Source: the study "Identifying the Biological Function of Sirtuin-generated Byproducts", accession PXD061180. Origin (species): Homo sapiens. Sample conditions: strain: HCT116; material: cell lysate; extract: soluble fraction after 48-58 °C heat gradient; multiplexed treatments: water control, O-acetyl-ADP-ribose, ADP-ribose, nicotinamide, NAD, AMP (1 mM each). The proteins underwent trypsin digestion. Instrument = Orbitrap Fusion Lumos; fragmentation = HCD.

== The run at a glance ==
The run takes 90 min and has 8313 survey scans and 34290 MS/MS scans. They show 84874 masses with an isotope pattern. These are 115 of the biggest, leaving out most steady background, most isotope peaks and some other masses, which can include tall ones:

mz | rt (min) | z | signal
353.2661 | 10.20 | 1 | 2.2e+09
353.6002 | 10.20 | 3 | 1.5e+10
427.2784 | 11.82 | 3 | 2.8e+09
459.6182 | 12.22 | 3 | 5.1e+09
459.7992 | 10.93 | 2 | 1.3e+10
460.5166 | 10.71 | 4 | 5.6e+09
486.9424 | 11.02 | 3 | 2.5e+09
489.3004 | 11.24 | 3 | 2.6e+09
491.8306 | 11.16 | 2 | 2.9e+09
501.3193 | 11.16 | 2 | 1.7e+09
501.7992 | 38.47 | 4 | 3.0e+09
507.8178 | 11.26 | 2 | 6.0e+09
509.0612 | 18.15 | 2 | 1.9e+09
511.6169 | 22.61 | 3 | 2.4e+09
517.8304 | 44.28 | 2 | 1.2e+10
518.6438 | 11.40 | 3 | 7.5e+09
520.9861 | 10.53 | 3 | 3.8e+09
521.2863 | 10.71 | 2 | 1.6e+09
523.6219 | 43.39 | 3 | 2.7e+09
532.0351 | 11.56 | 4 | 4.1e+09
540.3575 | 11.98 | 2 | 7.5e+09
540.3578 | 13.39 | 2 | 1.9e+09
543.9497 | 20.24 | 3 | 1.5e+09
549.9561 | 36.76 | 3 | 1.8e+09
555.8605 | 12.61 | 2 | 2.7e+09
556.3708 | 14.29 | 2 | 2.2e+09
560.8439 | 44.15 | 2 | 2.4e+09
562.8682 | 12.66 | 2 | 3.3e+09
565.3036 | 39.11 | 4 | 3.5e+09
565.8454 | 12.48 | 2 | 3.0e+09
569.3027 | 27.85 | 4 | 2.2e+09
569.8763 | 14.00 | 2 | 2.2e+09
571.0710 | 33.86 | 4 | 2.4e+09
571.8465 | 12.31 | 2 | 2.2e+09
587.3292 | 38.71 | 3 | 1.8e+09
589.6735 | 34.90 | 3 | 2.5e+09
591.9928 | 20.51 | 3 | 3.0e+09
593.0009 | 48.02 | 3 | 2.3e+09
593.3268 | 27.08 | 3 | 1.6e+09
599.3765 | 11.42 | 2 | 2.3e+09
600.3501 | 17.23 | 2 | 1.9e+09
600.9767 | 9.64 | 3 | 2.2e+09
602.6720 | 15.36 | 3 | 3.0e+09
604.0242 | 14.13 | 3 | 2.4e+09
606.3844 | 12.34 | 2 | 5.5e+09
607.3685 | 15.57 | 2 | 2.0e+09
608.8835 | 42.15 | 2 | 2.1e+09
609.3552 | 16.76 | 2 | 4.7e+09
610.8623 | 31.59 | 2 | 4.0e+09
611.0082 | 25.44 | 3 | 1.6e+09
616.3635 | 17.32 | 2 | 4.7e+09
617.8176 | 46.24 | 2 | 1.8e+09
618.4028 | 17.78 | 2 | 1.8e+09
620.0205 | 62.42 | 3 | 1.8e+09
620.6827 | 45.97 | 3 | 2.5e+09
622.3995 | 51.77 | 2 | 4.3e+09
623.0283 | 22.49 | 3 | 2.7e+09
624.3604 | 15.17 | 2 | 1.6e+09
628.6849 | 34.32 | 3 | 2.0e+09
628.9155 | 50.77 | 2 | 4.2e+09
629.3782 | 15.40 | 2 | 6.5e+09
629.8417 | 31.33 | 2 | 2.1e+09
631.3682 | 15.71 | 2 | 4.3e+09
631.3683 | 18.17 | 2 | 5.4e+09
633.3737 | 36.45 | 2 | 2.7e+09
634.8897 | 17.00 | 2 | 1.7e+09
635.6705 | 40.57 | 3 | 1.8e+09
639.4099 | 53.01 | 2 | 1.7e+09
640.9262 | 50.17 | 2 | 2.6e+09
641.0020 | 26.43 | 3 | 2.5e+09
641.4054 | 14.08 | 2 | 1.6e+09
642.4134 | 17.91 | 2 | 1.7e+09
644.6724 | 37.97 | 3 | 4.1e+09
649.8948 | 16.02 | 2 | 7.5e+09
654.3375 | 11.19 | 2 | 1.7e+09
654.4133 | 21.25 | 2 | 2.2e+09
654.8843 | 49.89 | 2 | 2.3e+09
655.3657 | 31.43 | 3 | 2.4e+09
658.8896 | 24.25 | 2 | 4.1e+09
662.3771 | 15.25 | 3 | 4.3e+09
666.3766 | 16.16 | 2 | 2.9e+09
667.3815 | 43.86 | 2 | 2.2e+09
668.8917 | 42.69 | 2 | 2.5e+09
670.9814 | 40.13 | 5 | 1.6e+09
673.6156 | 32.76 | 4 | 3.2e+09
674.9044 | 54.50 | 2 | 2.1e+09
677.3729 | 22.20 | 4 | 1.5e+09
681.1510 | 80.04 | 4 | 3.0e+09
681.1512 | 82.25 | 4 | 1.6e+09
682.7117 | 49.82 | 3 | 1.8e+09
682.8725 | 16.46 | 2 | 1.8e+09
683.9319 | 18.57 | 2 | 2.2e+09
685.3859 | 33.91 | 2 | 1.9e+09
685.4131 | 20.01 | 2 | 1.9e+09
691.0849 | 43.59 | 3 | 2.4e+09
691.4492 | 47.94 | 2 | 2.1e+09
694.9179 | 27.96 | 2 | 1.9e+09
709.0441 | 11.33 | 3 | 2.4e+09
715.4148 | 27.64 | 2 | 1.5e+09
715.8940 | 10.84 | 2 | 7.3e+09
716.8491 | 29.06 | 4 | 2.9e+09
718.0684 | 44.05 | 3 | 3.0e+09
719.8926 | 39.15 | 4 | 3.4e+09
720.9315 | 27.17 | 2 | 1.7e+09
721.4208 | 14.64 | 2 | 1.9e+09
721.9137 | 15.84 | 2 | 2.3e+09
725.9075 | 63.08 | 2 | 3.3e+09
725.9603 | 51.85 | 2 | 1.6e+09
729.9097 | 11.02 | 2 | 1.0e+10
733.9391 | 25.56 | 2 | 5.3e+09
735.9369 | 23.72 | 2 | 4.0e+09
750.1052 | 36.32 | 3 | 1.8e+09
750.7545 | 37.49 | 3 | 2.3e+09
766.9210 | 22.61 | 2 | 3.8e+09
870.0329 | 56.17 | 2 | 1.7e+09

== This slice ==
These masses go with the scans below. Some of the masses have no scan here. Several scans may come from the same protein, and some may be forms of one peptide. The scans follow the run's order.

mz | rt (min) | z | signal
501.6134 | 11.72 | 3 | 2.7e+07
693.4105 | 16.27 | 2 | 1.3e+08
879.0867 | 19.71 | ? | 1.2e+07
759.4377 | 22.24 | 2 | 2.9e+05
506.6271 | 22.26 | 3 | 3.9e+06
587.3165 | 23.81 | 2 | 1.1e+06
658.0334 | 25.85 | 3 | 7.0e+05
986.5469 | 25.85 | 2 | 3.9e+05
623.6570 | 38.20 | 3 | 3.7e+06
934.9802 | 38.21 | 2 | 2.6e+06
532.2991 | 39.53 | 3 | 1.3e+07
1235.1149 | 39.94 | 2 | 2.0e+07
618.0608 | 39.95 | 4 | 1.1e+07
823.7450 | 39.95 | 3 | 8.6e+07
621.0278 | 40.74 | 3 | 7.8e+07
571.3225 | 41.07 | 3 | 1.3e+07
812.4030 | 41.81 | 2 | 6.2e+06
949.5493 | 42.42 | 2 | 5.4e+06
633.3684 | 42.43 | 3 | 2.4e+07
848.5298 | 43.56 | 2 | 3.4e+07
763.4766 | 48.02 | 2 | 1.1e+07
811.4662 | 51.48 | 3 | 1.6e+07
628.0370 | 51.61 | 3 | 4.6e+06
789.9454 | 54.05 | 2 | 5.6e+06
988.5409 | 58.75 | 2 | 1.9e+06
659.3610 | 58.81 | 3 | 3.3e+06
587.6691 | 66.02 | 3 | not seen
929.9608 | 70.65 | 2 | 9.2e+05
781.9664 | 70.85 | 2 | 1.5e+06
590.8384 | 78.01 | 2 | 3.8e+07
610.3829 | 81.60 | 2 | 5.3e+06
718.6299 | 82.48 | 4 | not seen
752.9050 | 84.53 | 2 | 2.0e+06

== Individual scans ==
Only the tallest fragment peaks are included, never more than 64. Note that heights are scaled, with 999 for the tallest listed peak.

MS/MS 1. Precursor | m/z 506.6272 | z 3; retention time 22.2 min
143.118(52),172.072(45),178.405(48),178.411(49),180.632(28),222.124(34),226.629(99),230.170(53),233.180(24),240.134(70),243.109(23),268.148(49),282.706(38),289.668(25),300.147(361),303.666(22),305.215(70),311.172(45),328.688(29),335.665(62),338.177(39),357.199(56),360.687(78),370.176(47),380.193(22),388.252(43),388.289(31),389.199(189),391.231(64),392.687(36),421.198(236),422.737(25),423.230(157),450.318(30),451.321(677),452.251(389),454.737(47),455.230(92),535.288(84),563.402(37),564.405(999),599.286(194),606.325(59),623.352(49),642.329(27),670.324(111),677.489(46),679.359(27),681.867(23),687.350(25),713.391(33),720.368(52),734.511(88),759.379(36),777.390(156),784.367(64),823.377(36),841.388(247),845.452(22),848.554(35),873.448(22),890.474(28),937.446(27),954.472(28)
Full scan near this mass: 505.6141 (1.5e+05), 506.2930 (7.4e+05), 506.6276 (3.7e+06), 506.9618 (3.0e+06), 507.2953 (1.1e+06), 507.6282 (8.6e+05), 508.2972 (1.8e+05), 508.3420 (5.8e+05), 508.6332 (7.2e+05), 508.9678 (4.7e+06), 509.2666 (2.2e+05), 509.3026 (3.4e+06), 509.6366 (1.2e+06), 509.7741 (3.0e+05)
Assigned peaks:
- 451.321: y1+
- 564.405: y2+
- 282.706: y2++
- 677.489: y3+
- 734.511: y4+
- 848.554: y5+
- 452.251: b1+
- 599.286: b2+
- 670.324: b3+
- 784.367: b4+
- 841.388: b5+
- 954.472: b6+
- 535.288: b2-CH4SO+
- 606.325: b3-CH4SO+
- 720.368: b4-CH4SO+
- 777.390: b5-CH4SO+
- 823.377: b5-H2O+
- 890.474: b6-CH4SO+
- 937.446: b6-NH3+
- 642.329: a3+
- 172.072: NG internal
- 243.109: ANG internal
- 305.215: intact tag
Shortlist:
#1 (+304.21)-M(+15.99)M(+15.99)ANGILK(+304.21) (confidence 0.99)
Source protein: Adenosylhomocysteinase (AHCY, P23526)

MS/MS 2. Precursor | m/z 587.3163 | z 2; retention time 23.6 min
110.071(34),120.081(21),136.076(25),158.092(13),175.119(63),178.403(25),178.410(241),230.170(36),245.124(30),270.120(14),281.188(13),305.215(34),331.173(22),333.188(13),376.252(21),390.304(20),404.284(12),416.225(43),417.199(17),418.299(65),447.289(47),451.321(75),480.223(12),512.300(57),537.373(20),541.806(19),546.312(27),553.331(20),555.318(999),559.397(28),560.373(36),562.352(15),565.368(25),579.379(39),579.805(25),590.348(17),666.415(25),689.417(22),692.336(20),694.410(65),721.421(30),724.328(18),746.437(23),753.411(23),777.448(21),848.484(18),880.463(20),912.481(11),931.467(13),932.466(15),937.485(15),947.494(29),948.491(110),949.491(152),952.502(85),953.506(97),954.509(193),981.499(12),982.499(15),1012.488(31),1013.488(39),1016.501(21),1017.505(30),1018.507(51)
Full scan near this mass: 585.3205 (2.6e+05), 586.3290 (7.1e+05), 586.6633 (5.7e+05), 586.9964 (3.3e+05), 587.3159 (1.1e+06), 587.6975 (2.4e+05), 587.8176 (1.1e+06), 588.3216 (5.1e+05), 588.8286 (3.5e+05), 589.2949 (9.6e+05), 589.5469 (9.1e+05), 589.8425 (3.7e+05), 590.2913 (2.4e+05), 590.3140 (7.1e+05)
Assigned peaks:
- 175.119: y1+
- 333.188: y3+
- 480.223: y4+
- 418.299: b1+
- 565.368: b2+
- 694.410: b3+
- 912.481: b5+
- 158.092: y1-NH3+
- 245.124: y2-NH3+
- 416.225: y4-CH4SO+
- 692.336: y6-CH4SO+
- 777.448: b4-CH4SO+
- 848.484: b5-CH4SO+
- 981.499: b6-H2O+
- 390.304: a1+
- 537.373: a2+
- 666.415: a3+
- 555.318: p-CH4SO++
- 120.081: imm. F
- 305.215: intact tag
Shortlist:
#1 (+304.21)-LFEM(+15.99)ASR (confidence 0.90)
Source protein: Ribosomal RNA processing protein 1 homolog A (RRP1, P56182)

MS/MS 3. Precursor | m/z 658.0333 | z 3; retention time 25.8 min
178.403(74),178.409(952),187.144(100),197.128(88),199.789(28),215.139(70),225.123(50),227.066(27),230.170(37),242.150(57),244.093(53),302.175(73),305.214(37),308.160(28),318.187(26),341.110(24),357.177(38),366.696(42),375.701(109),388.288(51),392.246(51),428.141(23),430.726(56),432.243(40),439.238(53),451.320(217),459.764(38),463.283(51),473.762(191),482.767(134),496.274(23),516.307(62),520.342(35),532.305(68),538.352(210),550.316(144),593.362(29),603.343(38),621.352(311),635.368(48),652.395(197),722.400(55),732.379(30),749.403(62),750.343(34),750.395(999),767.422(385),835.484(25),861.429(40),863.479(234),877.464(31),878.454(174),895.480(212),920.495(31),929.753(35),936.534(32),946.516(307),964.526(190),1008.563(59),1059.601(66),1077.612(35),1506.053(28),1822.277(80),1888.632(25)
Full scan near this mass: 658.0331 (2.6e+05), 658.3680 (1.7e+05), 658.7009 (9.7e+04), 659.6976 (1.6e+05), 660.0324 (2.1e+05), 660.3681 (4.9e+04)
Assigned peaks:
- 451.320: y1+
- 538.352: y2+
- 652.395: y3+
- 767.422: y4+
- 895.480: y5+
- 1008.563: y6+
- 392.246: b1+
- 463.283: b2+
- 550.316: b3+
- 621.352: b4+
- 750.395: b5+
- 863.479: b6+
- 964.526: b7+
- 1077.612: b8+
- 520.342: y2-H2O+
- 635.368: y3-NH3+
- 318.187: y3-NH3++
- 375.701: y4-NH3++
- 877.464: y5-H2O+
- 878.454: y5-NH3+
- 439.238: y5-H2O++
- 496.274: y6-NH3++
- 532.305: b3-H2O+
- 603.343: b4-H2O+
- 732.379: b5-H2O+
- 946.516: b7-H2O+
- 1059.601: b8-H2O+
- 593.362: a4+
- 722.400: a5+
- 835.484: a6+
- 936.534: a7+
- 187.144: LT-CO internal
- 197.128: LT-H2O internal
- 215.139: LT internal
- 242.150: LQ internal
- 244.093: QD internal
- 357.177: LQD internal
- 305.214: intact tag
Shortlist:
#1 (+304.21)-SASAELTLQDNSK(+304.21) (confidence 0.99)
Source protein: Serine/threonine-protein phosphatase 6 regulatory ankyrin repeat subunit A (ANKRD28, O15084)

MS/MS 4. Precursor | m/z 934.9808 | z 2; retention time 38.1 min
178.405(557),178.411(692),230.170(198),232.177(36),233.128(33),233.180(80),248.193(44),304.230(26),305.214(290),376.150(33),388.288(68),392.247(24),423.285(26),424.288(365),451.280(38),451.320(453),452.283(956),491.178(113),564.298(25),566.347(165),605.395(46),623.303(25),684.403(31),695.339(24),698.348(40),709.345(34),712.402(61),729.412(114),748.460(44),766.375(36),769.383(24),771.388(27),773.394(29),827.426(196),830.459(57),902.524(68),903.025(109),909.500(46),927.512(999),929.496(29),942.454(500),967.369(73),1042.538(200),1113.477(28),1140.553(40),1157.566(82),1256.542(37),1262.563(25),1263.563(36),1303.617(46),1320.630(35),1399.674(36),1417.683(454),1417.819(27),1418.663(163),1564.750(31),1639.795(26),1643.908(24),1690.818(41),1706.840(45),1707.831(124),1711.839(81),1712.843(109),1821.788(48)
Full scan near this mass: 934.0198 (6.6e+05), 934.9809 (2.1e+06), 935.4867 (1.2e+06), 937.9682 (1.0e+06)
Assigned peaks:
- 451.320: y1+
- 566.347: y2+
- 729.412: y3+
- 830.459: y4+
- 927.512: y5+
- 1042.538: y6+
- 1157.566: y7+
- 1320.630: y8+
- 1417.683: y9+
- 709.345: y9++
- 452.283: b1+
- 712.402: b3+
- 827.426: b4+
- 942.454: b5+
- 1140.553: b7+
- 1303.617: b8+
- 909.500: y5-H2O+
- 1399.674: y9-H2O+
- 424.288: a1+
- 684.403: a3+
- 376.150: PYD internal
- 491.178: PYDD internal
- 305.214: intact tag
Shortlist:
#1 (+304.21)-FPYDDPTYDK(+304.21) (confidence 0.99)
Source protein: Protein LTO1 homolog (LTO1, Q8WV07)

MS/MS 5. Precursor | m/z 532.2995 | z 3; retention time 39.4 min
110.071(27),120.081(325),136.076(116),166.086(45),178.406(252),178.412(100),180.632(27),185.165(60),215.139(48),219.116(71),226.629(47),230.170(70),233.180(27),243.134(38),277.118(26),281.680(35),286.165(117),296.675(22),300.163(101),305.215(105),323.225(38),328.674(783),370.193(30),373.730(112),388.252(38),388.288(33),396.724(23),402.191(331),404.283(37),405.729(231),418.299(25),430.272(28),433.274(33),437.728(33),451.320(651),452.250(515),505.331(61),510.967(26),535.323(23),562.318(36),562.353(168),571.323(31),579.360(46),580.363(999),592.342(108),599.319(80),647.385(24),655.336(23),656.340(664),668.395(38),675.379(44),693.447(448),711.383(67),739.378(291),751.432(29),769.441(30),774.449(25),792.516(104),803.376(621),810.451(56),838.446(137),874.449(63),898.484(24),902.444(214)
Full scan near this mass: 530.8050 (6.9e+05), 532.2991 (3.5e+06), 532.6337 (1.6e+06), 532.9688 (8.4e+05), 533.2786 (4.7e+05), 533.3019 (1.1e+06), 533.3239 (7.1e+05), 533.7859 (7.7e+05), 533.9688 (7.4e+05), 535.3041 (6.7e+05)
Assigned peaks:
- 451.320: y1+
- 580.363: y2+
- 693.447: y3+
- 792.516: y4+
- 452.250: b1+
- 599.319: b2+
- 656.340: b3+
- 803.376: b4+
- 902.444: b5+
- 562.353: y2-H2O+
- 281.680: y2-H2O++
- 388.252: y4-NH3++
- 535.323: b2-CH4SO+
- 592.342: b3-CH4SO+
- 739.378: b4-CH4SO+
- 838.446: b5-CH4SO+
- 571.323: a2+
- 874.449: a5+
- 510.967: p-CH4SO+++
- 215.139: LE-CO internal
- 243.134: LE internal
- 120.081: imm. F
- 305.215: intact tag
Shortlist:
#1 (+304.21)-M(+15.99)FGM(+15.99)VLEK(+304.21) (confidence 0.99)
Source protein: Exportin-2 (CSE1L, P55060)

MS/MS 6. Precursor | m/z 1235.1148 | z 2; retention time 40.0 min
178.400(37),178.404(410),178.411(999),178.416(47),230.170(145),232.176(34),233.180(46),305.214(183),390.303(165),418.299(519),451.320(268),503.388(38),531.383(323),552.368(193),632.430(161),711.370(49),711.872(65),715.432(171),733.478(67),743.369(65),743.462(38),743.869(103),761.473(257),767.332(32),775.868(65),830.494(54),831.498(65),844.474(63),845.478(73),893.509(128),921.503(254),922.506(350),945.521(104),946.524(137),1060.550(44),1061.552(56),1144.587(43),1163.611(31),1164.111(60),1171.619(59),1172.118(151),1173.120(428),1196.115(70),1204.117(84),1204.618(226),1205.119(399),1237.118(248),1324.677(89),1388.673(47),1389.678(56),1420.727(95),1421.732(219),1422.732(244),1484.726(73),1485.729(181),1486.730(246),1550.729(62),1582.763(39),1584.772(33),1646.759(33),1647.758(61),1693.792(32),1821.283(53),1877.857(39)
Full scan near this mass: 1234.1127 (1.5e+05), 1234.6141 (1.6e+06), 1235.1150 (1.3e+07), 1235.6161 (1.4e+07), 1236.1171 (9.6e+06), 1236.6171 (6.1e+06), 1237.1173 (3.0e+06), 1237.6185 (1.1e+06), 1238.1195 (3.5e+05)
Assigned peaks:
- 451.320: y1+
- 552.368: y2+
- 715.432: y3+
- 844.474: y4+
- 945.521: y5+
- 1060.550: y6+
- 418.299: b1+
- 531.383: b2+
- 632.430: b3+
- 761.473: b4+
- 921.503: b5+
- 1484.726: y10-CH4SO+
- 743.462: b4-H2O+
- 390.303: a1+
- 503.388: a2+
- 733.478: a4+
- 893.509: a5+
- 305.214: intact tag
- 1061.552: y6+ iso1
Shortlist:
#1 (+304.21)-LLTEC(+57.02)PPM(+15.99)M(+15.99)DTEYTK(+304.21) (confidence 0.99)
Source protein: Exportin-2 (CSE1L, P55060)

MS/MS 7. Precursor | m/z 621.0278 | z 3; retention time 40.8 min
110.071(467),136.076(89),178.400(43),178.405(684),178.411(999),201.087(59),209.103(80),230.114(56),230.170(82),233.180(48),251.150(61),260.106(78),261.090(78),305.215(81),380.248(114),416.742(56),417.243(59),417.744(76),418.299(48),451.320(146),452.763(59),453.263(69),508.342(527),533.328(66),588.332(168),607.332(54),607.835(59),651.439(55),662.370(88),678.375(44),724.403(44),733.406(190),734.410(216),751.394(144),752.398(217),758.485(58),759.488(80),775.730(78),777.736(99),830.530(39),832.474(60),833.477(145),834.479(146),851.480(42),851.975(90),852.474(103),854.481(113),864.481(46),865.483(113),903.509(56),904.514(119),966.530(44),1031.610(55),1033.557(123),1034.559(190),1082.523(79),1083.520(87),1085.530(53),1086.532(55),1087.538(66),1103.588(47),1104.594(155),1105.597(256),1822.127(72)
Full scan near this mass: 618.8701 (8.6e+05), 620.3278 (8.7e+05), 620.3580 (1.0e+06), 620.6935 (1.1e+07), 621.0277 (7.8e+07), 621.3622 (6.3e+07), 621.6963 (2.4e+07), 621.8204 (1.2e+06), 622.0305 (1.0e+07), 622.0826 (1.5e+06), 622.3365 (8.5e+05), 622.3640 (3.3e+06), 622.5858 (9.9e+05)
Assigned peaks:
- 451.320: y1+
- 508.342: y2+
- 758.485: y4+
- 418.299: b1+
- 533.328: b2+
- 662.370: b3+
- 733.406: b4+
- 832.474: b5+
- 903.509: b6+
- 1103.588: b8+
- 110.071: imm. H
- 305.215: intact tag
Shortlist:
#1 (+304.21)-LDEAVAEAHLGK(+304.21) (confidence 0.99)
Source protein: Adenosylhomocysteinase (AHCY, P23526)

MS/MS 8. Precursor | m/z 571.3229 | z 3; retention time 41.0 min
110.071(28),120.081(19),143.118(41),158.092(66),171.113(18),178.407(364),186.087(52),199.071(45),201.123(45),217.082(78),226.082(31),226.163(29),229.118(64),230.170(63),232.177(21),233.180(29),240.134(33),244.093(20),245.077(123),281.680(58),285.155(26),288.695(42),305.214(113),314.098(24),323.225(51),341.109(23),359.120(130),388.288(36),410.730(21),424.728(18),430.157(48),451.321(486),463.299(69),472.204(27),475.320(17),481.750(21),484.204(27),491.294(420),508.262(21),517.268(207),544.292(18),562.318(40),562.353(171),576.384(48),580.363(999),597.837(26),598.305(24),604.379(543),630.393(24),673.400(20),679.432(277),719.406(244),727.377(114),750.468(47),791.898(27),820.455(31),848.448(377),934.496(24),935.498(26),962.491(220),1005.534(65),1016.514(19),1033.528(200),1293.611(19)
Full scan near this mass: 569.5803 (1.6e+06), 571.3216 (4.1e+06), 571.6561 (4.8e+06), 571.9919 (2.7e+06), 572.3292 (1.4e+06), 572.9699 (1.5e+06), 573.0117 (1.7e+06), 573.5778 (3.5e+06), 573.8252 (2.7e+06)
Assigned peaks:
- 451.321: y1+
- 226.163: y1++
- 580.363: y2+
- 679.432: y3+
- 750.468: y4+
- 491.294: b1+
- 604.379: b2+
- 719.406: b3+
- 848.448: b4+
- 962.491: b5+
- 1033.528: b6+
- 562.353: y2-H2O+
- 281.680: y2-H2O++
- 463.299: a1+
- 576.384: a2+
- 820.455: a4+
- 934.496: a5+
- 1005.534: a6+
- 143.118: AV-CO internal
- 158.092: NA-CO internal
- 171.113: AV internal
- 186.087: NA internal
- 201.123: LN(+0.98)-CO internal
- 217.082: N(+0.98)E-CO internal
- 226.082: EN-H2O internal
- 229.118: LN(+0.98) internal
- 244.093: EN internal
- 245.077: N(+0.98)E internal
- 285.155: NAV internal
- 341.109: N(+0.98)EN-H2O internal
- 359.120: N(+0.98)EN internal
- 430.157: N(+0.98)ENA internal
- 472.204: LN(+0.98)EN internal
- 305.214: intact tag
- 935.498: a5+ iso1
Shortlist:
#1 (+304.21)-WLN(+0.98)ENAVEK(+304.21) (confidence 0.99)
Source protein: Adenosylhomocysteinase (AHCY, P23526)

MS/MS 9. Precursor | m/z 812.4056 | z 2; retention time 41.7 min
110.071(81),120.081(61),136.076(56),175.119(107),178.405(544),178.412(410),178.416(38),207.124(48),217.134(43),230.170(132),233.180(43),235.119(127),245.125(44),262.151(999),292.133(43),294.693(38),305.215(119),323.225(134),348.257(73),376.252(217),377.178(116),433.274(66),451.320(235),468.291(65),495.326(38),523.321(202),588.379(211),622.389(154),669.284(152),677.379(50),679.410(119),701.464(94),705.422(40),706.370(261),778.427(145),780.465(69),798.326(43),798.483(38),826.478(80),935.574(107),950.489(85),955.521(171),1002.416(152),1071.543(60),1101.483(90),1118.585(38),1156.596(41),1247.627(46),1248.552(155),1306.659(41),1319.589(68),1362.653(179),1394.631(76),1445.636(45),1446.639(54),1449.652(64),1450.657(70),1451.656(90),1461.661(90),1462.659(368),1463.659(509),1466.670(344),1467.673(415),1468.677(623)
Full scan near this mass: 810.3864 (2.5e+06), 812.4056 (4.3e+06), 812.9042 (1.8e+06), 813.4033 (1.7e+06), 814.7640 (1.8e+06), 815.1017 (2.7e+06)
Assigned peaks:
- 175.119: y1+
- 262.151: y2+
- 377.178: y3+
- 669.284: y5+
- 798.326: y6+
- 1002.416: y8+
- 1101.483: y9+
- 1248.552: y10+
- 376.252: b1+
- 523.321: b2+
- 622.389: b3+
- 679.410: b4+
- 826.478: b5+
- 955.521: b6+
- 1118.585: b7+
- 1247.627: b8+
- 1362.653: b9+
- 245.125: y2-NH3+
- 348.257: a1+
- 495.326: a2+
- 798.483: a5+
- 120.081: imm. F
- 136.076: imm. Y
- 305.215: intact tag
Shortlist:
#1 (+304.21)-AFVGFEYEDSR (confidence 0.99)
Source protein: Nonsense-mediated mRNA decay factor SMG8 (SMG8, Q8ND04)

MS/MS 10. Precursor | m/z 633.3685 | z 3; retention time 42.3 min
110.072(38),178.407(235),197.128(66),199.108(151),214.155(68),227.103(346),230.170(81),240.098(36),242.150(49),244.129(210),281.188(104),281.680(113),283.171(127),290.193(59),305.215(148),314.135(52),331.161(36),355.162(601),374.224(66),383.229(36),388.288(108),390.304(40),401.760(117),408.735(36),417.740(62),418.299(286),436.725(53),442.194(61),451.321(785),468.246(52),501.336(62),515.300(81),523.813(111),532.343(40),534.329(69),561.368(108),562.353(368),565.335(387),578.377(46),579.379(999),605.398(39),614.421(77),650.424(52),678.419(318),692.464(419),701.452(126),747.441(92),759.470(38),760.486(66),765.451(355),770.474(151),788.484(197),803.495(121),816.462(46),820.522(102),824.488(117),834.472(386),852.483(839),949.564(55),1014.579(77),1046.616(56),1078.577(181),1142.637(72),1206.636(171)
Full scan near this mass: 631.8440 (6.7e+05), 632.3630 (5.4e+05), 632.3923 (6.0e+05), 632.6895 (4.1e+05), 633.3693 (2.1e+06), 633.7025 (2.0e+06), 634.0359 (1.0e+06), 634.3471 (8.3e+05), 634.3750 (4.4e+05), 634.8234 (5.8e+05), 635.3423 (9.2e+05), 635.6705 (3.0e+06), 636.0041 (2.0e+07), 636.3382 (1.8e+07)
Assigned peaks:
- 451.321: y1+
- 579.379: y2+
- 290.193: y2++
- 692.464: y3+
- 820.522: y4+
- 949.564: y5+
- 1046.616: y6+
- 523.813: y6++
- 418.299: b1+
- 565.335: b2+
- 678.419: b3+
- 765.451: b4+
- 852.483: b5+
- 1078.577: b7+
- 1206.636: b8+
- 561.368: y2-H2O+
- 562.353: y2-NH3+
- 281.680: y2-NH3++
- 803.495: y4-NH3+
- 515.300: y6-NH3++
- 501.336: b2-CH4SO+
- 614.421: b3-CH4SO+
- 701.452: b4-CH4SO+
- 747.441: b4-H2O+
- 788.484: b5-CH4SO+
- 834.472: b5-H2O+
- 1014.579: b7-CH4SO+
- 1142.637: b8-CH4SO+
- 390.304: a1+
- 650.424: a3+
- 824.488: a5+
- 199.108: PE-CO internal
- 214.155: QI-CO internal
- 227.103: PE internal
- 242.150: QI internal
- 314.135: SPE internal
- 355.162: PEQ internal
- 442.194: SPEQ internal
- 468.246: PEQI internal
- 305.215: intact tag
Shortlist:
#1 (+304.21)-LM(+15.99)LSSPEQIQK(+304.21) (confidence 0.99)
Source protein: Exportin-2 (CSE1L, P55060)

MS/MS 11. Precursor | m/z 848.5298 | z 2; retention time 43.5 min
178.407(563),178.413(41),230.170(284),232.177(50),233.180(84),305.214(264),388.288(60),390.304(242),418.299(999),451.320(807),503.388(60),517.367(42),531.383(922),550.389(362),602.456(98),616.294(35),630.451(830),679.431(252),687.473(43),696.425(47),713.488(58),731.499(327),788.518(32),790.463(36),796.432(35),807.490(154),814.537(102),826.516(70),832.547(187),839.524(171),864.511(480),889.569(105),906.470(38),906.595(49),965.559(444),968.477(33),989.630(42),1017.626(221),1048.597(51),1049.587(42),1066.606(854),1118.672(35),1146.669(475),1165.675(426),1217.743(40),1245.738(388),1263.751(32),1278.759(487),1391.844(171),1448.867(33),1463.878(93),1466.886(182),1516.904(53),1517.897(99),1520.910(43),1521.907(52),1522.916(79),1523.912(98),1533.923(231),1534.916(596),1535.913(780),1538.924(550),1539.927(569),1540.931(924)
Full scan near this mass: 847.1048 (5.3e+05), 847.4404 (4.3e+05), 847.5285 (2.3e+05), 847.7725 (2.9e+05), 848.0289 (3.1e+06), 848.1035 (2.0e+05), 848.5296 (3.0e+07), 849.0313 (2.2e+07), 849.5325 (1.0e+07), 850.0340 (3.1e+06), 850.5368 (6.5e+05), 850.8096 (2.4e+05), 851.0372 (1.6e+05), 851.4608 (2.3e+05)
Assigned peaks:
- 451.320: y1+
- 550.389: y2+
- 679.431: y3+
- 807.490: y4+
- 864.511: y5+
- 965.559: y6+
- 1066.606: y7+
- 1165.675: y8+
- 1278.759: y9+
- 418.299: b1+
- 531.383: b2+
- 630.451: b3+
- 731.499: b4+
- 832.547: b5+
- 889.569: b6+
- 1017.626: b7+
- 1146.669: b8+
- 1245.738: b9+
- 790.463: y4-NH3+
- 1048.597: y7-H2O+
- 1049.587: y7-NH3+
- 713.488: b4-H2O+
- 814.537: b5-H2O+
- 390.304: a1+
- 503.388: a2+
- 602.456: a3+
- 989.630: a7+
- 1118.672: a8+
- 1217.743: a9+
- 839.524: p-H2O++
- 305.214: intact tag
Shortlist:
#1 (+304.21)-LLVTTGQEVK(+304.21) (confidence 0.99)
Source protein: Exportin-2 (CSE1L, P55060)

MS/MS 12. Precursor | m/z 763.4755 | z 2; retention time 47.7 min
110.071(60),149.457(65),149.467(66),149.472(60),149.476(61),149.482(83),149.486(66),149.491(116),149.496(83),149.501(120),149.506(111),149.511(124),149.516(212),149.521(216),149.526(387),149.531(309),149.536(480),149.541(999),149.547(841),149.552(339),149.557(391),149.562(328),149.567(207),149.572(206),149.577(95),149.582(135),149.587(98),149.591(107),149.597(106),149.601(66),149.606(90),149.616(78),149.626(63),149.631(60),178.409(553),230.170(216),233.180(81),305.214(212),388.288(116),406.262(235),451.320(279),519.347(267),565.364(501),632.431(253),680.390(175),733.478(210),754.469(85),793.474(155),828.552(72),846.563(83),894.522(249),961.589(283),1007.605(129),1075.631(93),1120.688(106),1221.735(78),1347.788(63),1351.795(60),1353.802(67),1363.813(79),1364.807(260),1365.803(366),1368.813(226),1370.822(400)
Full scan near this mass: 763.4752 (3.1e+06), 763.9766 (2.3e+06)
Assigned peaks:
- 451.320: y1+
- 565.364: y2+
- 680.390: y3+
- 793.474: y4+
- 894.522: y5+
- 1007.605: y6+
- 1120.688: y7+
- 406.262: b1+
- 519.347: b2+
- 632.431: b3+
- 733.478: b4+
- 846.563: b5+
- 961.589: b6+
- 1075.631: b7+
- 828.552: b5-H2O+
- 754.469: p-H2O++
- 305.214: intact tag
Shortlist:
#1 (+304.21)-TLLTLDNK(+304.21) (confidence 0.99)
Source protein: Exportin-2 (CSE1L, P55060)

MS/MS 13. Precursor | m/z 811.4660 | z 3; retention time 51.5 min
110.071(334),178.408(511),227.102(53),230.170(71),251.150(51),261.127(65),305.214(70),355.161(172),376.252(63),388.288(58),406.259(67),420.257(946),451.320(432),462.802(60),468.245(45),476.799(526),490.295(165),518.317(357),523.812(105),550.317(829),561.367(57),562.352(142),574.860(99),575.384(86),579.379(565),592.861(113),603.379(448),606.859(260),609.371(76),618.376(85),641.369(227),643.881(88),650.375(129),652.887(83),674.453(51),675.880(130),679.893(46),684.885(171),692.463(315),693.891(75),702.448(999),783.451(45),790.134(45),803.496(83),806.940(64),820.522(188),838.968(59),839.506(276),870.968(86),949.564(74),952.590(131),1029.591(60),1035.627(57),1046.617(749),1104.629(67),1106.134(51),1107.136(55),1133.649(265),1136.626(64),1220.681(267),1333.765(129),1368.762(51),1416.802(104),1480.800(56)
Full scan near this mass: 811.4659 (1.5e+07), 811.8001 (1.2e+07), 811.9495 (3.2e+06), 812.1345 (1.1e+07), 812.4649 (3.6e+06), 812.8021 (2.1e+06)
Against scan 10, the neutral mass is about 534.29 Da heavier. Shared peaks include that scan's y1+, y2+, y3+, y4+, y5+, y6+ and y6++. Shifted by that mass: that scan's b1+ to 952.590 (b6+ here).
Assigned peaks:
- 451.320: y1+
- 579.379: y2+
- 692.463: y3+
- 820.522: y4+
- 949.564: y5+
- 1046.617: y6+
- 523.812: y6++
- 1133.649: y7+
- 1220.681: y8+
- 1333.765: y9+
- 1480.800: y10+
- 376.252: b1+
- 490.295: b2+
- 603.379: b3+
- 702.448: b4+
- 839.506: b5+
- 420.257: b5++
- 952.590: b6+
- 476.799: b6++
- 550.317: b7++
- 606.859: b8++
- 650.375: b9++
- 693.891: b10++
- 806.940: b12++
- 870.968: b13++
- 561.367: y2-H2O+
- 562.352: y2-NH3+
- 674.453: y3-H2O+
- 803.496: y4-NH3+
- 1029.591: y6-NH3+
- 1416.802: y10-CH4SO+
- 1035.627: b7-CH4SO+
- 641.369: b9-H2O++
- 1368.762: b10-H2O+
- 684.885: b10-H2O++
- 575.384: a3+
- 790.134: p-CH4SO+++
- 227.102: PE internal
- 251.150: HL internal
- 261.127: LM(+15.99) internal
- 355.161: PEQ internal
- 468.245: PEQI internal
- 110.071: imm. H
- 305.214: intact tag
Shortlist:
#1 (+304.21)-ANIVHLM(+15.99)LSSPEQIQK(+304.21) (confidence 0.99)
Source protein: Exportin-2 (CSE1L, P55060)

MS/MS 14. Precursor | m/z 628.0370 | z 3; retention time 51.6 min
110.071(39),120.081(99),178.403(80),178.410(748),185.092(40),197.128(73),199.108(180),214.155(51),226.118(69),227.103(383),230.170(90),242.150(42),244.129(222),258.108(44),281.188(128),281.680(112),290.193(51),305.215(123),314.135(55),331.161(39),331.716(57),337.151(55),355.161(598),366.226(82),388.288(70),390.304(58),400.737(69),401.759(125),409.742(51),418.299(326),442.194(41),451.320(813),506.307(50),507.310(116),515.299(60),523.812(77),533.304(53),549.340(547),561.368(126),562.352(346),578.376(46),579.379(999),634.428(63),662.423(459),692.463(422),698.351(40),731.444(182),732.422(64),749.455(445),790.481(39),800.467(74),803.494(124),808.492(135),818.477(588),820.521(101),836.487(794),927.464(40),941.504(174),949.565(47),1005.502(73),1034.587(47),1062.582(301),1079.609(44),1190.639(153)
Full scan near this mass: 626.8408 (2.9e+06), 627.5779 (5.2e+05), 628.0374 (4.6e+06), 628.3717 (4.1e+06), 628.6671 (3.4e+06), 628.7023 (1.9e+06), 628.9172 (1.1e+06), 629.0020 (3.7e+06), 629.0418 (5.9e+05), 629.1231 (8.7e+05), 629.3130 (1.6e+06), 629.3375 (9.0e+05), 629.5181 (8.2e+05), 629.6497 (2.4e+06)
Relative to scan 10, this peptide measures about 15.99 Da lighter. Recurring here: scan 10's b1+, y1+, y2+, y2++, y3+, y4+, y5+ and y6++. Moved by the same mass: scan 10's b2+ to 549.340, b3+ to 662.423, b4+ to 749.455, b5+ to 836.487, b7+ to 1062.582.
Assigned peaks:
- 451.320: y1+
- 579.379: y2+
- 290.193: y2++
- 692.463: y3+
- 820.521: y4+
- 949.565: y5+
- 523.812: y6++
- 418.299: b1+
- 549.340: b2+
- 662.423: b3+
- 749.455: b4+
- 836.487: b5+
- 1062.582: b7+
- 1190.639: b8+
- 561.368: y2-H2O+
- 562.352: y2-NH3+
- 281.680: y2-NH3++
- 803.494: y4-NH3+
- 515.299: y6-NH3++
- 731.444: b4-H2O+
- 818.477: b5-H2O+
- 390.304: a1+
- 634.428: a3+
- 808.492: a5+
- 1034.587: a7+
- 185.092: SP internal
- 199.108: PE-CO internal
- 214.155: QI-CO internal
- 227.103: PE internal
- 242.150: QI internal
- 258.108: EQ internal
- 314.135: SPE internal
- 337.151: PEQ-H2O internal
- 355.161: PEQ internal
- 442.194: SPEQ internal
- 305.215: intact tag
Shortlist:
#1 (+304.21)-LMLSSPEQIQK(+304.21) (confidence 0.99)
Source protein: Exportin-2 (CSE1L, P55060)

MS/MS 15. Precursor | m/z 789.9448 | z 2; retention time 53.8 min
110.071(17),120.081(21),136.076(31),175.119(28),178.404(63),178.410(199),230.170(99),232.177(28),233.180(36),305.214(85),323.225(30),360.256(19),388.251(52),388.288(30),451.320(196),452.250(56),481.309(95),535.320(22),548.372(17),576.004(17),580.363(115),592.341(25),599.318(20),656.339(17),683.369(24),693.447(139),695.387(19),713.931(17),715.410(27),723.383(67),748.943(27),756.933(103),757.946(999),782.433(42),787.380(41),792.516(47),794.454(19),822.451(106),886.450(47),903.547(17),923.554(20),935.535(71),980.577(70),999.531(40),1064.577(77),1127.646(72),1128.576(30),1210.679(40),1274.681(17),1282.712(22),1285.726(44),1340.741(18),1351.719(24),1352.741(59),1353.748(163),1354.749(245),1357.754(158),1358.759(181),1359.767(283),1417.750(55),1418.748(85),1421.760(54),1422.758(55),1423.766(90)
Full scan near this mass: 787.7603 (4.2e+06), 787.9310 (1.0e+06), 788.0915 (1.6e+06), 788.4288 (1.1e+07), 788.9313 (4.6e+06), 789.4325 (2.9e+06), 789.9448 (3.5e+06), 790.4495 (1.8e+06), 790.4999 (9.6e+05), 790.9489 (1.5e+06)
Against scan 5, this peptide measures about 16.00 Da lighter. Recurring here: that scan's b1+, b2+, b3+, y1+, y2+, y3+ and y4+. Shifted by that mass: that scan's b4+ to 787.380, b5+ to 886.450.
Assigned peaks:
- 451.320: y1+
- 580.363: y2+
- 693.447: y3+
- 792.516: y4+
- 923.554: y5+
- 980.577: y6+
- 1127.646: y7+
- 452.250: b1+
- 599.318: b2+
- 656.339: b3+
- 787.380: b4+
- 886.450: b5+
- 999.531: b6+
- 1128.576: b7+
- 388.251: y4-NH3++
- 535.320: b2-CH4SO+
- 592.341: b3-CH4SO+
- 723.383: b4-CH4SO+
- 822.451: b5-CH4SO+
- 935.535: b6-CH4SO+
- 1064.577: b7-CH4SO+
- 757.946: p-CH4SO++
- 120.081: imm. F
- 305.214: intact tag
Shortlist:
#1 (+304.21)-M(+15.99)FGMVLEK(+304.21) (confidence 0.99)
Source protein: Exportin-2 (CSE1L, P55060)

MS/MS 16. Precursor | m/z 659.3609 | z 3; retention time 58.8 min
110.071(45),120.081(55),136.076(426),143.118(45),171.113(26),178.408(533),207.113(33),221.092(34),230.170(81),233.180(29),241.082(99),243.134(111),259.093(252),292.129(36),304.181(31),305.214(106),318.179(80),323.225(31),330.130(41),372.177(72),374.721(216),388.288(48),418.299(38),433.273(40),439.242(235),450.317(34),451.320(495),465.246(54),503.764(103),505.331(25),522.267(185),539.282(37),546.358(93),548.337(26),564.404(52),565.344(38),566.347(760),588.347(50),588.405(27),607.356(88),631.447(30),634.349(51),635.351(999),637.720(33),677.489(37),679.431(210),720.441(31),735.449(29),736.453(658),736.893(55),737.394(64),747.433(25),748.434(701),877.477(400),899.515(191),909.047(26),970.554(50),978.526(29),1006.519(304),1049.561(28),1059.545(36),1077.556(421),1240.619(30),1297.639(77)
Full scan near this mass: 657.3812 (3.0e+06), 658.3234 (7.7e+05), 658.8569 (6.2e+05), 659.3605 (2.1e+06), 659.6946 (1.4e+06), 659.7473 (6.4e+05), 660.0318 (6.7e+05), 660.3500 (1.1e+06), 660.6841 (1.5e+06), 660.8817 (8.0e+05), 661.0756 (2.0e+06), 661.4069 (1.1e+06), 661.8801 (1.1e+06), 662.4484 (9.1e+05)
Assigned peaks:
- 451.320: y1+
- 566.347: y2+
- 679.431: y3+
- 736.453: y4+
- 899.515: y5+
- 970.554: y6+
- 465.246: b1+
- 522.267: b2+
- 635.351: b3+
- 748.434: b4+
- 877.477: b5+
- 1006.519: b6+
- 1077.556: b7+
- 1240.619: b8+
- 1297.639: b9+
- 548.337: y2-H2O+
- 1059.545: b7-H2O+
- 607.356: a3+
- 720.441: a4+
- 978.526: a6+
- 1049.561: a7+
- 143.118: GL-CO internal
- 171.113: GL internal
- 221.092: YG internal
- 241.082: EE-H2O internal
- 243.134: IE internal
- 259.093: EE internal
- 292.129: AYG internal
- 330.130: EEA internal
- 372.177: IEE internal
- 136.076: imm. Y
- 305.214: intact tag
Shortlist:
#1 (+304.21)-C(+57.02)GLIEEAYGLDK(+304.21) (confidence 0.99)
Source protein: Importin subunit alpha-7 (KPNA6, O60684)

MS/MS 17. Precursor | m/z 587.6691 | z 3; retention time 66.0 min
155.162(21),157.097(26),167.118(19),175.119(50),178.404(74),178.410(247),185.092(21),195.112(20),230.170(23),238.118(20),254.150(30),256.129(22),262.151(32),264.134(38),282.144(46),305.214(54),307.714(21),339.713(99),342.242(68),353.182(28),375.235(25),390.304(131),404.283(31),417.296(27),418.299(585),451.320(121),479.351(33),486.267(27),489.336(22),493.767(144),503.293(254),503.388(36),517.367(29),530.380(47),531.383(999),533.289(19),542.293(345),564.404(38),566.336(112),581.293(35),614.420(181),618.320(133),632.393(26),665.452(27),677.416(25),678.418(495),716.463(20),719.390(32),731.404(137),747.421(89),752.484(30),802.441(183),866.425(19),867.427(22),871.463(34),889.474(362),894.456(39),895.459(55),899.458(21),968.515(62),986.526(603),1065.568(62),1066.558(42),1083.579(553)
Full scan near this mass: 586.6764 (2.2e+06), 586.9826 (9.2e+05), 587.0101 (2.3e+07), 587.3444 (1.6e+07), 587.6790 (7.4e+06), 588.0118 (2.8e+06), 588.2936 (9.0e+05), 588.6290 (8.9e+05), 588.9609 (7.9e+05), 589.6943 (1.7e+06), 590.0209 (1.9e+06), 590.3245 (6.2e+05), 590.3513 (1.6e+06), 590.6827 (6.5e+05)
Assigned peaks:
- 175.119: y1+
- 262.151: y2+
- 375.235: y3+
- 503.293: y4+
- 618.320: y5+
- 731.404: y6+
- 802.441: y7+
- 889.474: y8+
- 986.526: y9+
- 493.767: y9++
- 1083.579: y10+
- 542.293: y10++
- 418.299: b1+
- 531.383: b2+
- 678.418: b3+
- 486.267: y4-NH3+
- 871.463: y8-H2O+
- 968.515: y9-H2O+
- 1065.568: y10-H2O+
- 1066.558: y10-NH3+
- 533.289: y10-H2O++
- 614.420: b3-CH4SO+
- 390.304: a1+
- 503.388: a2+
- 566.336: p-CH4SO+++
- 157.097: PS-CO internal
- 167.118: PP-CO internal
- 185.092: PS internal
- 195.112: PP internal
- 238.118: PSA-H2O internal
- 256.129: PSA internal
- 264.134: PPS-H2O internal
- 282.144: PPS internal
- 353.182: PPSA internal
- 581.293: PPSALD internal
- 305.214: intact tag
Shortlist:
#1 (+304.21)-IIM(+15.99)PPSALDQLSR (confidence 0.99)
Source protein: Ubiquitin recognition factor in ER-associated degradation protein 1 (UFD1, Q92890)

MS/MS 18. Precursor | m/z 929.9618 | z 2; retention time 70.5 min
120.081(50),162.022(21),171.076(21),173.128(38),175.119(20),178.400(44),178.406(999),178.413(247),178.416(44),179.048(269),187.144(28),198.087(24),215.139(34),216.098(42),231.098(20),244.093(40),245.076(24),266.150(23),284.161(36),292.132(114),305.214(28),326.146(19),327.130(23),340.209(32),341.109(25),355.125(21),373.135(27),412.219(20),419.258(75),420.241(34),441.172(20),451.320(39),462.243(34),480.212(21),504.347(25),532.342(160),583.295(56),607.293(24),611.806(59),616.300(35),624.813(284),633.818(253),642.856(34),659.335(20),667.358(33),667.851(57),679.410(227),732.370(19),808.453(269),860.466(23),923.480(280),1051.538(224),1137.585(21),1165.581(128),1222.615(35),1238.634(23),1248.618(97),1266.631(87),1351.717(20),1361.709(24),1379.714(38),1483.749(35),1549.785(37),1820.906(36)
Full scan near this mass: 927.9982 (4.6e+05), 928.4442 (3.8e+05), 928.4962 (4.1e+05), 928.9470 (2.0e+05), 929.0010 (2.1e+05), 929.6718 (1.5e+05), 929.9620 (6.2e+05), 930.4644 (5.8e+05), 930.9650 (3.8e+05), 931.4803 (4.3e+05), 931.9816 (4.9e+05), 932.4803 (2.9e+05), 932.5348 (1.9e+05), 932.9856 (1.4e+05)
Assigned peaks:
- 179.048: y1+
- 292.132: y2+
- 480.212: y4+
- 419.258: b1+
- 532.342: b2+
- 679.410: b3+
- 808.453: b4+
- 923.480: b5+
- 1051.538: b6+
- 1165.581: b7+
- 1266.631: b8+
- 1379.714: b9+
- 1248.618: b8-H2O+
- 1361.709: b9-H2O+
- 1549.785: b11-H2O+
- 504.347: a2+
- 1137.585: a7+
- 1238.634: a8+
- 1351.717: a9+
- 187.144: TL-CO internal
- 198.087: NT-H2O internal
- 215.139: TL internal
- 216.098: NT internal
- 244.093: DQ internal
- 245.076: ED internal
- 355.125: EDQ-H2O internal
- 373.135: EDQ internal
- 120.081: imm. F
- 305.214: intact tag
Shortlist:
#1 (+304.21)-NLFEDQNTLTSIC(+57.02) (confidence 0.99)
Source protein: Exportin-2 (CSE1L, P55060)

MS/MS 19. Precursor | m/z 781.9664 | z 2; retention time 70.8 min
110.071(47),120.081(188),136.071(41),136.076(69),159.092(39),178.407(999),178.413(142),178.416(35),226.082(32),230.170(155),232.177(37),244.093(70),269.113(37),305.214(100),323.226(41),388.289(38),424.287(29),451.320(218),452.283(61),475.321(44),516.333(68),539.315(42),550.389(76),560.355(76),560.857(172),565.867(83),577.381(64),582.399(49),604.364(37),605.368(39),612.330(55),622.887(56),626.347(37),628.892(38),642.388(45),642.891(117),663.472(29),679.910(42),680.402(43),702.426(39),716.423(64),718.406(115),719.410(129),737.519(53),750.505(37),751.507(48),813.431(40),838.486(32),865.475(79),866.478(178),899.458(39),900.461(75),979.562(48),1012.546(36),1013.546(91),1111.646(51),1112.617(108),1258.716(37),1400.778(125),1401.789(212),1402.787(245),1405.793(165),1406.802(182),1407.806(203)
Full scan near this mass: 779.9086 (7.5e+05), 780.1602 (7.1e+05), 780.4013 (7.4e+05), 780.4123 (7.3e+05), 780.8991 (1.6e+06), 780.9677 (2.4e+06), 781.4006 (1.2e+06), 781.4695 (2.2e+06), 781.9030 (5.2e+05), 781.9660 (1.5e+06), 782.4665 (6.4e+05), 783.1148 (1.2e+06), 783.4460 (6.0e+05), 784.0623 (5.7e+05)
Assigned peaks:
- 451.320: y1+
- 550.389: y2+
- 663.472: y3+
- 750.505: y4+
- 452.283: b1+
- 539.315: b2+
- 626.347: b3+
- 899.458: b5+
- 1012.546: b6+
- 424.287: a1+
- 120.081: imm. F
- 159.092: imm. W
- 305.214: intact tag
- 751.507: y4+ iso1
- 900.461: b5+ iso1
- 1013.546: b6+ iso1
Shortlist:
#1 (+304.21)-FSSWSLVK(+304.21) as its M+1 isotope (confidence 0.90)
Source protein: Nonsense-mediated mRNA decay factor SMG8 (SMG8, Q8ND04)

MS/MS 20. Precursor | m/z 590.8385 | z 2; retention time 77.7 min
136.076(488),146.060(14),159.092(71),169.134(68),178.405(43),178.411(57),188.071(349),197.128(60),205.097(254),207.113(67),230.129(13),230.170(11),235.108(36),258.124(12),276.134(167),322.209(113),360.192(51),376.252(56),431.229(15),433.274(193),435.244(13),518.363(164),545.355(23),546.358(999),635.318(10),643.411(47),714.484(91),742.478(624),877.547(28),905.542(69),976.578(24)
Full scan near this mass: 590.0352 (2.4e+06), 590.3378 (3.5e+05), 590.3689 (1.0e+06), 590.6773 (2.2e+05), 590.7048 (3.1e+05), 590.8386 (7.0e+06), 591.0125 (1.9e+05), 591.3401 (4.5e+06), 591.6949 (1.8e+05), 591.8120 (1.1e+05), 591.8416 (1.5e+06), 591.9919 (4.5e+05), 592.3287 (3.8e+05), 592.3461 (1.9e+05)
Assigned peaks:
- 205.097: y1+
- 276.134: y2+
- 635.318: y5+
- 376.252: b1+
- 433.274: b2+
- 546.358: b3+
- 643.411: b4+
- 742.478: b5+
- 905.542: b6+
- 976.578: b7+
- 258.124: y2-H2O+
- 518.363: a3+
- 714.484: a5+
- 877.547: a6+
- 169.134: PV-CO internal
- 197.128: PV internal
- 207.113: YA-CO internal
- 235.108: YA internal
- 360.192: PVY internal
- 431.229: PVYA internal
- 136.076: imm. Y
- 159.092: imm. W
Shortlist:
#1 (+304.21)-AGIPVYAW (confidence 0.99)
Source protein: Adenosylhomocysteinase (AHCY, P23526)

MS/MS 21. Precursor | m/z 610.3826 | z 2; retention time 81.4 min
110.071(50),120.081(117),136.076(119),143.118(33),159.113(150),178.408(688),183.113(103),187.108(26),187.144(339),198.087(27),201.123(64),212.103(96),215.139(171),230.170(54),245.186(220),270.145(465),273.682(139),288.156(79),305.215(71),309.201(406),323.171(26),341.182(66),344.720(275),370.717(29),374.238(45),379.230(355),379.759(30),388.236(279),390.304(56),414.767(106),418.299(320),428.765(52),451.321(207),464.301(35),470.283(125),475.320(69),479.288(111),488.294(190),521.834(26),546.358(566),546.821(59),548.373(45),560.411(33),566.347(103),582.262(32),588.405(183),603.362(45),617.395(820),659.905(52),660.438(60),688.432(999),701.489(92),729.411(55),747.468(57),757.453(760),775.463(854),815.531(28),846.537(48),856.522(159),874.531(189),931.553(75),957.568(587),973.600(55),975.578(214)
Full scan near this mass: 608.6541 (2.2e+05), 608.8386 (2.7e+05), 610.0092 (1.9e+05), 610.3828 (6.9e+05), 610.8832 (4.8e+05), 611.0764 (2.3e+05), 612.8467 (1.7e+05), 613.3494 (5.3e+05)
Assigned peaks:
- 245.186: y2+
- 418.299: b1+
- 546.358: b2+
- 617.395: b3+
- 688.432: b4+
- 775.463: b5+
- 874.531: b6+
- 975.578: b7+
- 757.453: b5-H2O+
- 856.522: b6-H2O+
- 957.568: b7-H2O+
- 390.304: a1+
- 660.438: a4+
- 747.468: a5+
- 846.537: a6+
- 159.113: SV-CO internal
- 183.113: VT-H2O internal
- 187.108: SV internal
- 187.144: TL-CO internal
- 201.123: VT internal
- 215.139: TL internal
- 270.145: SVT-H2O internal
- 288.156: SVT internal
- 305.215: intact tag
Shortlist:
#1 (+304.21)-LQAASVTLL (confidence 0.99)
Source protein: Exportin-2 (CSE1L, P55060)

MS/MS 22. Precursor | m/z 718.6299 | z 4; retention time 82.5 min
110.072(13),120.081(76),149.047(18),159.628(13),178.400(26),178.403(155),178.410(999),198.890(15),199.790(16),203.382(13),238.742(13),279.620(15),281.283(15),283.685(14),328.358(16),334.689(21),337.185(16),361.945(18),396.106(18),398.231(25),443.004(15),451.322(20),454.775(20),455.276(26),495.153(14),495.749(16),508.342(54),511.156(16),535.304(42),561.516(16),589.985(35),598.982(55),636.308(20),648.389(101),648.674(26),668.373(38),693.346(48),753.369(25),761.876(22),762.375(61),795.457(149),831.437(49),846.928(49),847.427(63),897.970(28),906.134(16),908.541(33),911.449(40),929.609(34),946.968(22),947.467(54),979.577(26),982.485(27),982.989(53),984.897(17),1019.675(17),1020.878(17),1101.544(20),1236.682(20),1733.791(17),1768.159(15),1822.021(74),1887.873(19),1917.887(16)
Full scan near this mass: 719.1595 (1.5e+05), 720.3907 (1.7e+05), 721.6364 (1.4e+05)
Assigned peaks: no assignments
Shortlist: unidentified

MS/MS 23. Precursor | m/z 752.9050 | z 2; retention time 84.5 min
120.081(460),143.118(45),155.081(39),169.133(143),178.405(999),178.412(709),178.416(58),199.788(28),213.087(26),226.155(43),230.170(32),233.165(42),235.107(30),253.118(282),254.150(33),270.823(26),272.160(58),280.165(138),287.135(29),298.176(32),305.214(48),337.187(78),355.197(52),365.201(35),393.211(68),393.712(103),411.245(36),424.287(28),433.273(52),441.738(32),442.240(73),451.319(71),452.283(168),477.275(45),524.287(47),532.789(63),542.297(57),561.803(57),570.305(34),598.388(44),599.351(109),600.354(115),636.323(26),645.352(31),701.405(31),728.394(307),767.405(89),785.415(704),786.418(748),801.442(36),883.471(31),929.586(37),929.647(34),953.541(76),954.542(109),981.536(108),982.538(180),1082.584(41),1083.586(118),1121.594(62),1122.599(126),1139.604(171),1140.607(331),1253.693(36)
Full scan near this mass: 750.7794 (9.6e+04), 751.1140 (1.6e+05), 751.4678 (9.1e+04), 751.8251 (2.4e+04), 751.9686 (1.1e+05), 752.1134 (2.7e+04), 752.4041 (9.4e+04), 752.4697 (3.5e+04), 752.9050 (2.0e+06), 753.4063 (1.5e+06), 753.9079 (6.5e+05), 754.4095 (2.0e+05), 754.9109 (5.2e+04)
Assigned peaks:
- 253.118: y2+
- 452.283: b1+
- 599.351: b2+
- 728.394: b3+
- 785.415: b4+
- 981.536: b6+
- 1082.584: b7+
- 1139.604: b8+
- 235.107: y2-H2O+
- 767.405: b4-H2O+
- 1121.594: b8-H2O+
- 424.287: a1+
- 953.541: a6+
- 254.150: GPV internal
- 272.160: TGI internal
- 280.165: PVT-H2O internal
- 298.176: PVT internal
- 355.197: GPVT internal
- 120.081: imm. F
- 305.214: intact tag
Shortlist:
#1 (+304.21)-FFEGPVTGIFS (confidence 0.99)
Source protein: Exportin-2 (CSE1L, P55060)

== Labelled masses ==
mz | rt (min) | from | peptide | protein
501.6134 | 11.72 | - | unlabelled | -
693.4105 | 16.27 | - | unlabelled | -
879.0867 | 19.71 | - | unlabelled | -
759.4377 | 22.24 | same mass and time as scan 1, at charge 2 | (+304.21)-M(+15.99)M(+15.99)ANGILK(+304.21) | AHCY
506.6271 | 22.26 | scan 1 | (+304.21)-M(+15.99)M(+15.99)ANGILK(+304.21) | AHCY
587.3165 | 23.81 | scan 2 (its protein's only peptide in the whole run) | (+304.21)-LFEM(+15.99)ASR | RRP1 (rests on one peptide)
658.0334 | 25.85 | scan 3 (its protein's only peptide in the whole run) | (+304.21)-SASAELTLQDNSK(+304.21) | ANKRD28 (rests on one peptide)
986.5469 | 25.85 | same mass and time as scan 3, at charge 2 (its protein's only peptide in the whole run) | (+304.21)-SASAELTLQDNSK(+304.21) | ANKRD28 (rests on one peptide)
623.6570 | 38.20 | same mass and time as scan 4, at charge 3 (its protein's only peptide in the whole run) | (+304.21)-FPYDDPTYDK(+304.21) | LTO1 (rests on one peptide)
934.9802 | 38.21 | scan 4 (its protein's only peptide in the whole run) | (+304.21)-FPYDDPTYDK(+304.21) | LTO1 (rests on one peptide)
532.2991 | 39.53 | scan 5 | (+304.21)-M(+15.99)FGM(+15.99)VLEK(+304.21) | CSE1L
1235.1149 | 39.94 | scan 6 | (+304.21)-LLTEC(+57.02)PPM(+15.99)M(+15.99)DTEYTK(+304.21) | CSE1L
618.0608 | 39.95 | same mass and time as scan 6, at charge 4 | (+304.21)-LLTEC(+57.02)PPM(+15.99)M(+15.99)DTEYTK(+304.21) | CSE1L
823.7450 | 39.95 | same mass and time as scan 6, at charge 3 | (+304.21)-LLTEC(+57.02)PPM(+15.99)M(+15.99)DTEYTK(+304.21) | CSE1L
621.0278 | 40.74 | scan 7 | (+304.21)-LDEAVAEAHLGK(+304.21) | AHCY
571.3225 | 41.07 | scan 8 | (+304.21)-WLN(+0.98)ENAVEK(+304.21) | AHCY
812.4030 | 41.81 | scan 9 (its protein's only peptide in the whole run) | (+304.21)-AFVGFEYEDSR | SMG8 (rests on one peptide)
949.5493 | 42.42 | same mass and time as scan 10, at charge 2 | (+304.21)-LM(+15.99)LSSPEQIQK(+304.21) | CSE1L
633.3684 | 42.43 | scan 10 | (+304.21)-LM(+15.99)LSSPEQIQK(+304.21) | CSE1L
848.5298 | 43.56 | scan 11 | (+304.21)-LLVTTGQEVK(+304.21) | CSE1L
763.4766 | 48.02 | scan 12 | (+304.21)-TLLTLDNK(+304.21) | CSE1L
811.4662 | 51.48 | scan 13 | (+304.21)-ANIVHLM(+15.99)LSSPEQIQK(+304.21) | CSE1L
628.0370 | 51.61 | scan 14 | (+304.21)-LMLSSPEQIQK(+304.21) | CSE1L
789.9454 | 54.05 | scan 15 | (+304.21)-M(+15.99)FGMVLEK(+304.21) | CSE1L
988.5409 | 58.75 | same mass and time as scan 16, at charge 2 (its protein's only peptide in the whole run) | (+304.21)-C(+57.02)GLIEEAYGLDK(+304.21) | KPNA6 (rests on one peptide)
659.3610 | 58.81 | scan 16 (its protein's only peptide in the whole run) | (+304.21)-C(+57.02)GLIEEAYGLDK(+304.21) | KPNA6 (rests on one peptide)
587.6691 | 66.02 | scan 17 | (+304.21)-IIM(+15.99)PPSALDQLSR | UFD1
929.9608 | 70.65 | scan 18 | (+304.21)-NLFEDQNTLTSIC(+57.02) | CSE1L
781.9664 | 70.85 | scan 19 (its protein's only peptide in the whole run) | (+304.21)-FSSWSLVK(+304.21) as its M+1 isotope | SMG8 (rests on one peptide)
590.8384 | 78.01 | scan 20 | (+304.21)-AGIPVYAW | AHCY
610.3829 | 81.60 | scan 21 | (+304.21)-LQAASVTLL | CSE1L
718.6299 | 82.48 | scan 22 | unlabelled | -
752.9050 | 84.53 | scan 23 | (+304.21)-FFEGPVTGIFS | CSE1L

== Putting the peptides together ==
- Scans 1, 7, 8 and 20: 4 peptides of Adenosylhomocysteinase (AHCY, P23526). These scans cover residues 95-102, 167-174, 310-318 and 390-401 of its 432 residues.
- Scans 5, 6, 10, 11, 12, 13, 14, 15, 18, 21 and 23: 9 peptides of Exportin-2 (CSE1L, P55060). These scans cover residues 94-109, 244-251, 300-309, 332-344, 396-406, 817-824, 849-863 and 963-971 of its 971 residues.
- Scans 9 and 19: 2 peptides of Nonsense-mediated mRNA decay factor SMG8 (SMG8, Q8ND04). These scans cover residues 763-770 and 845-855 of its 991 residues.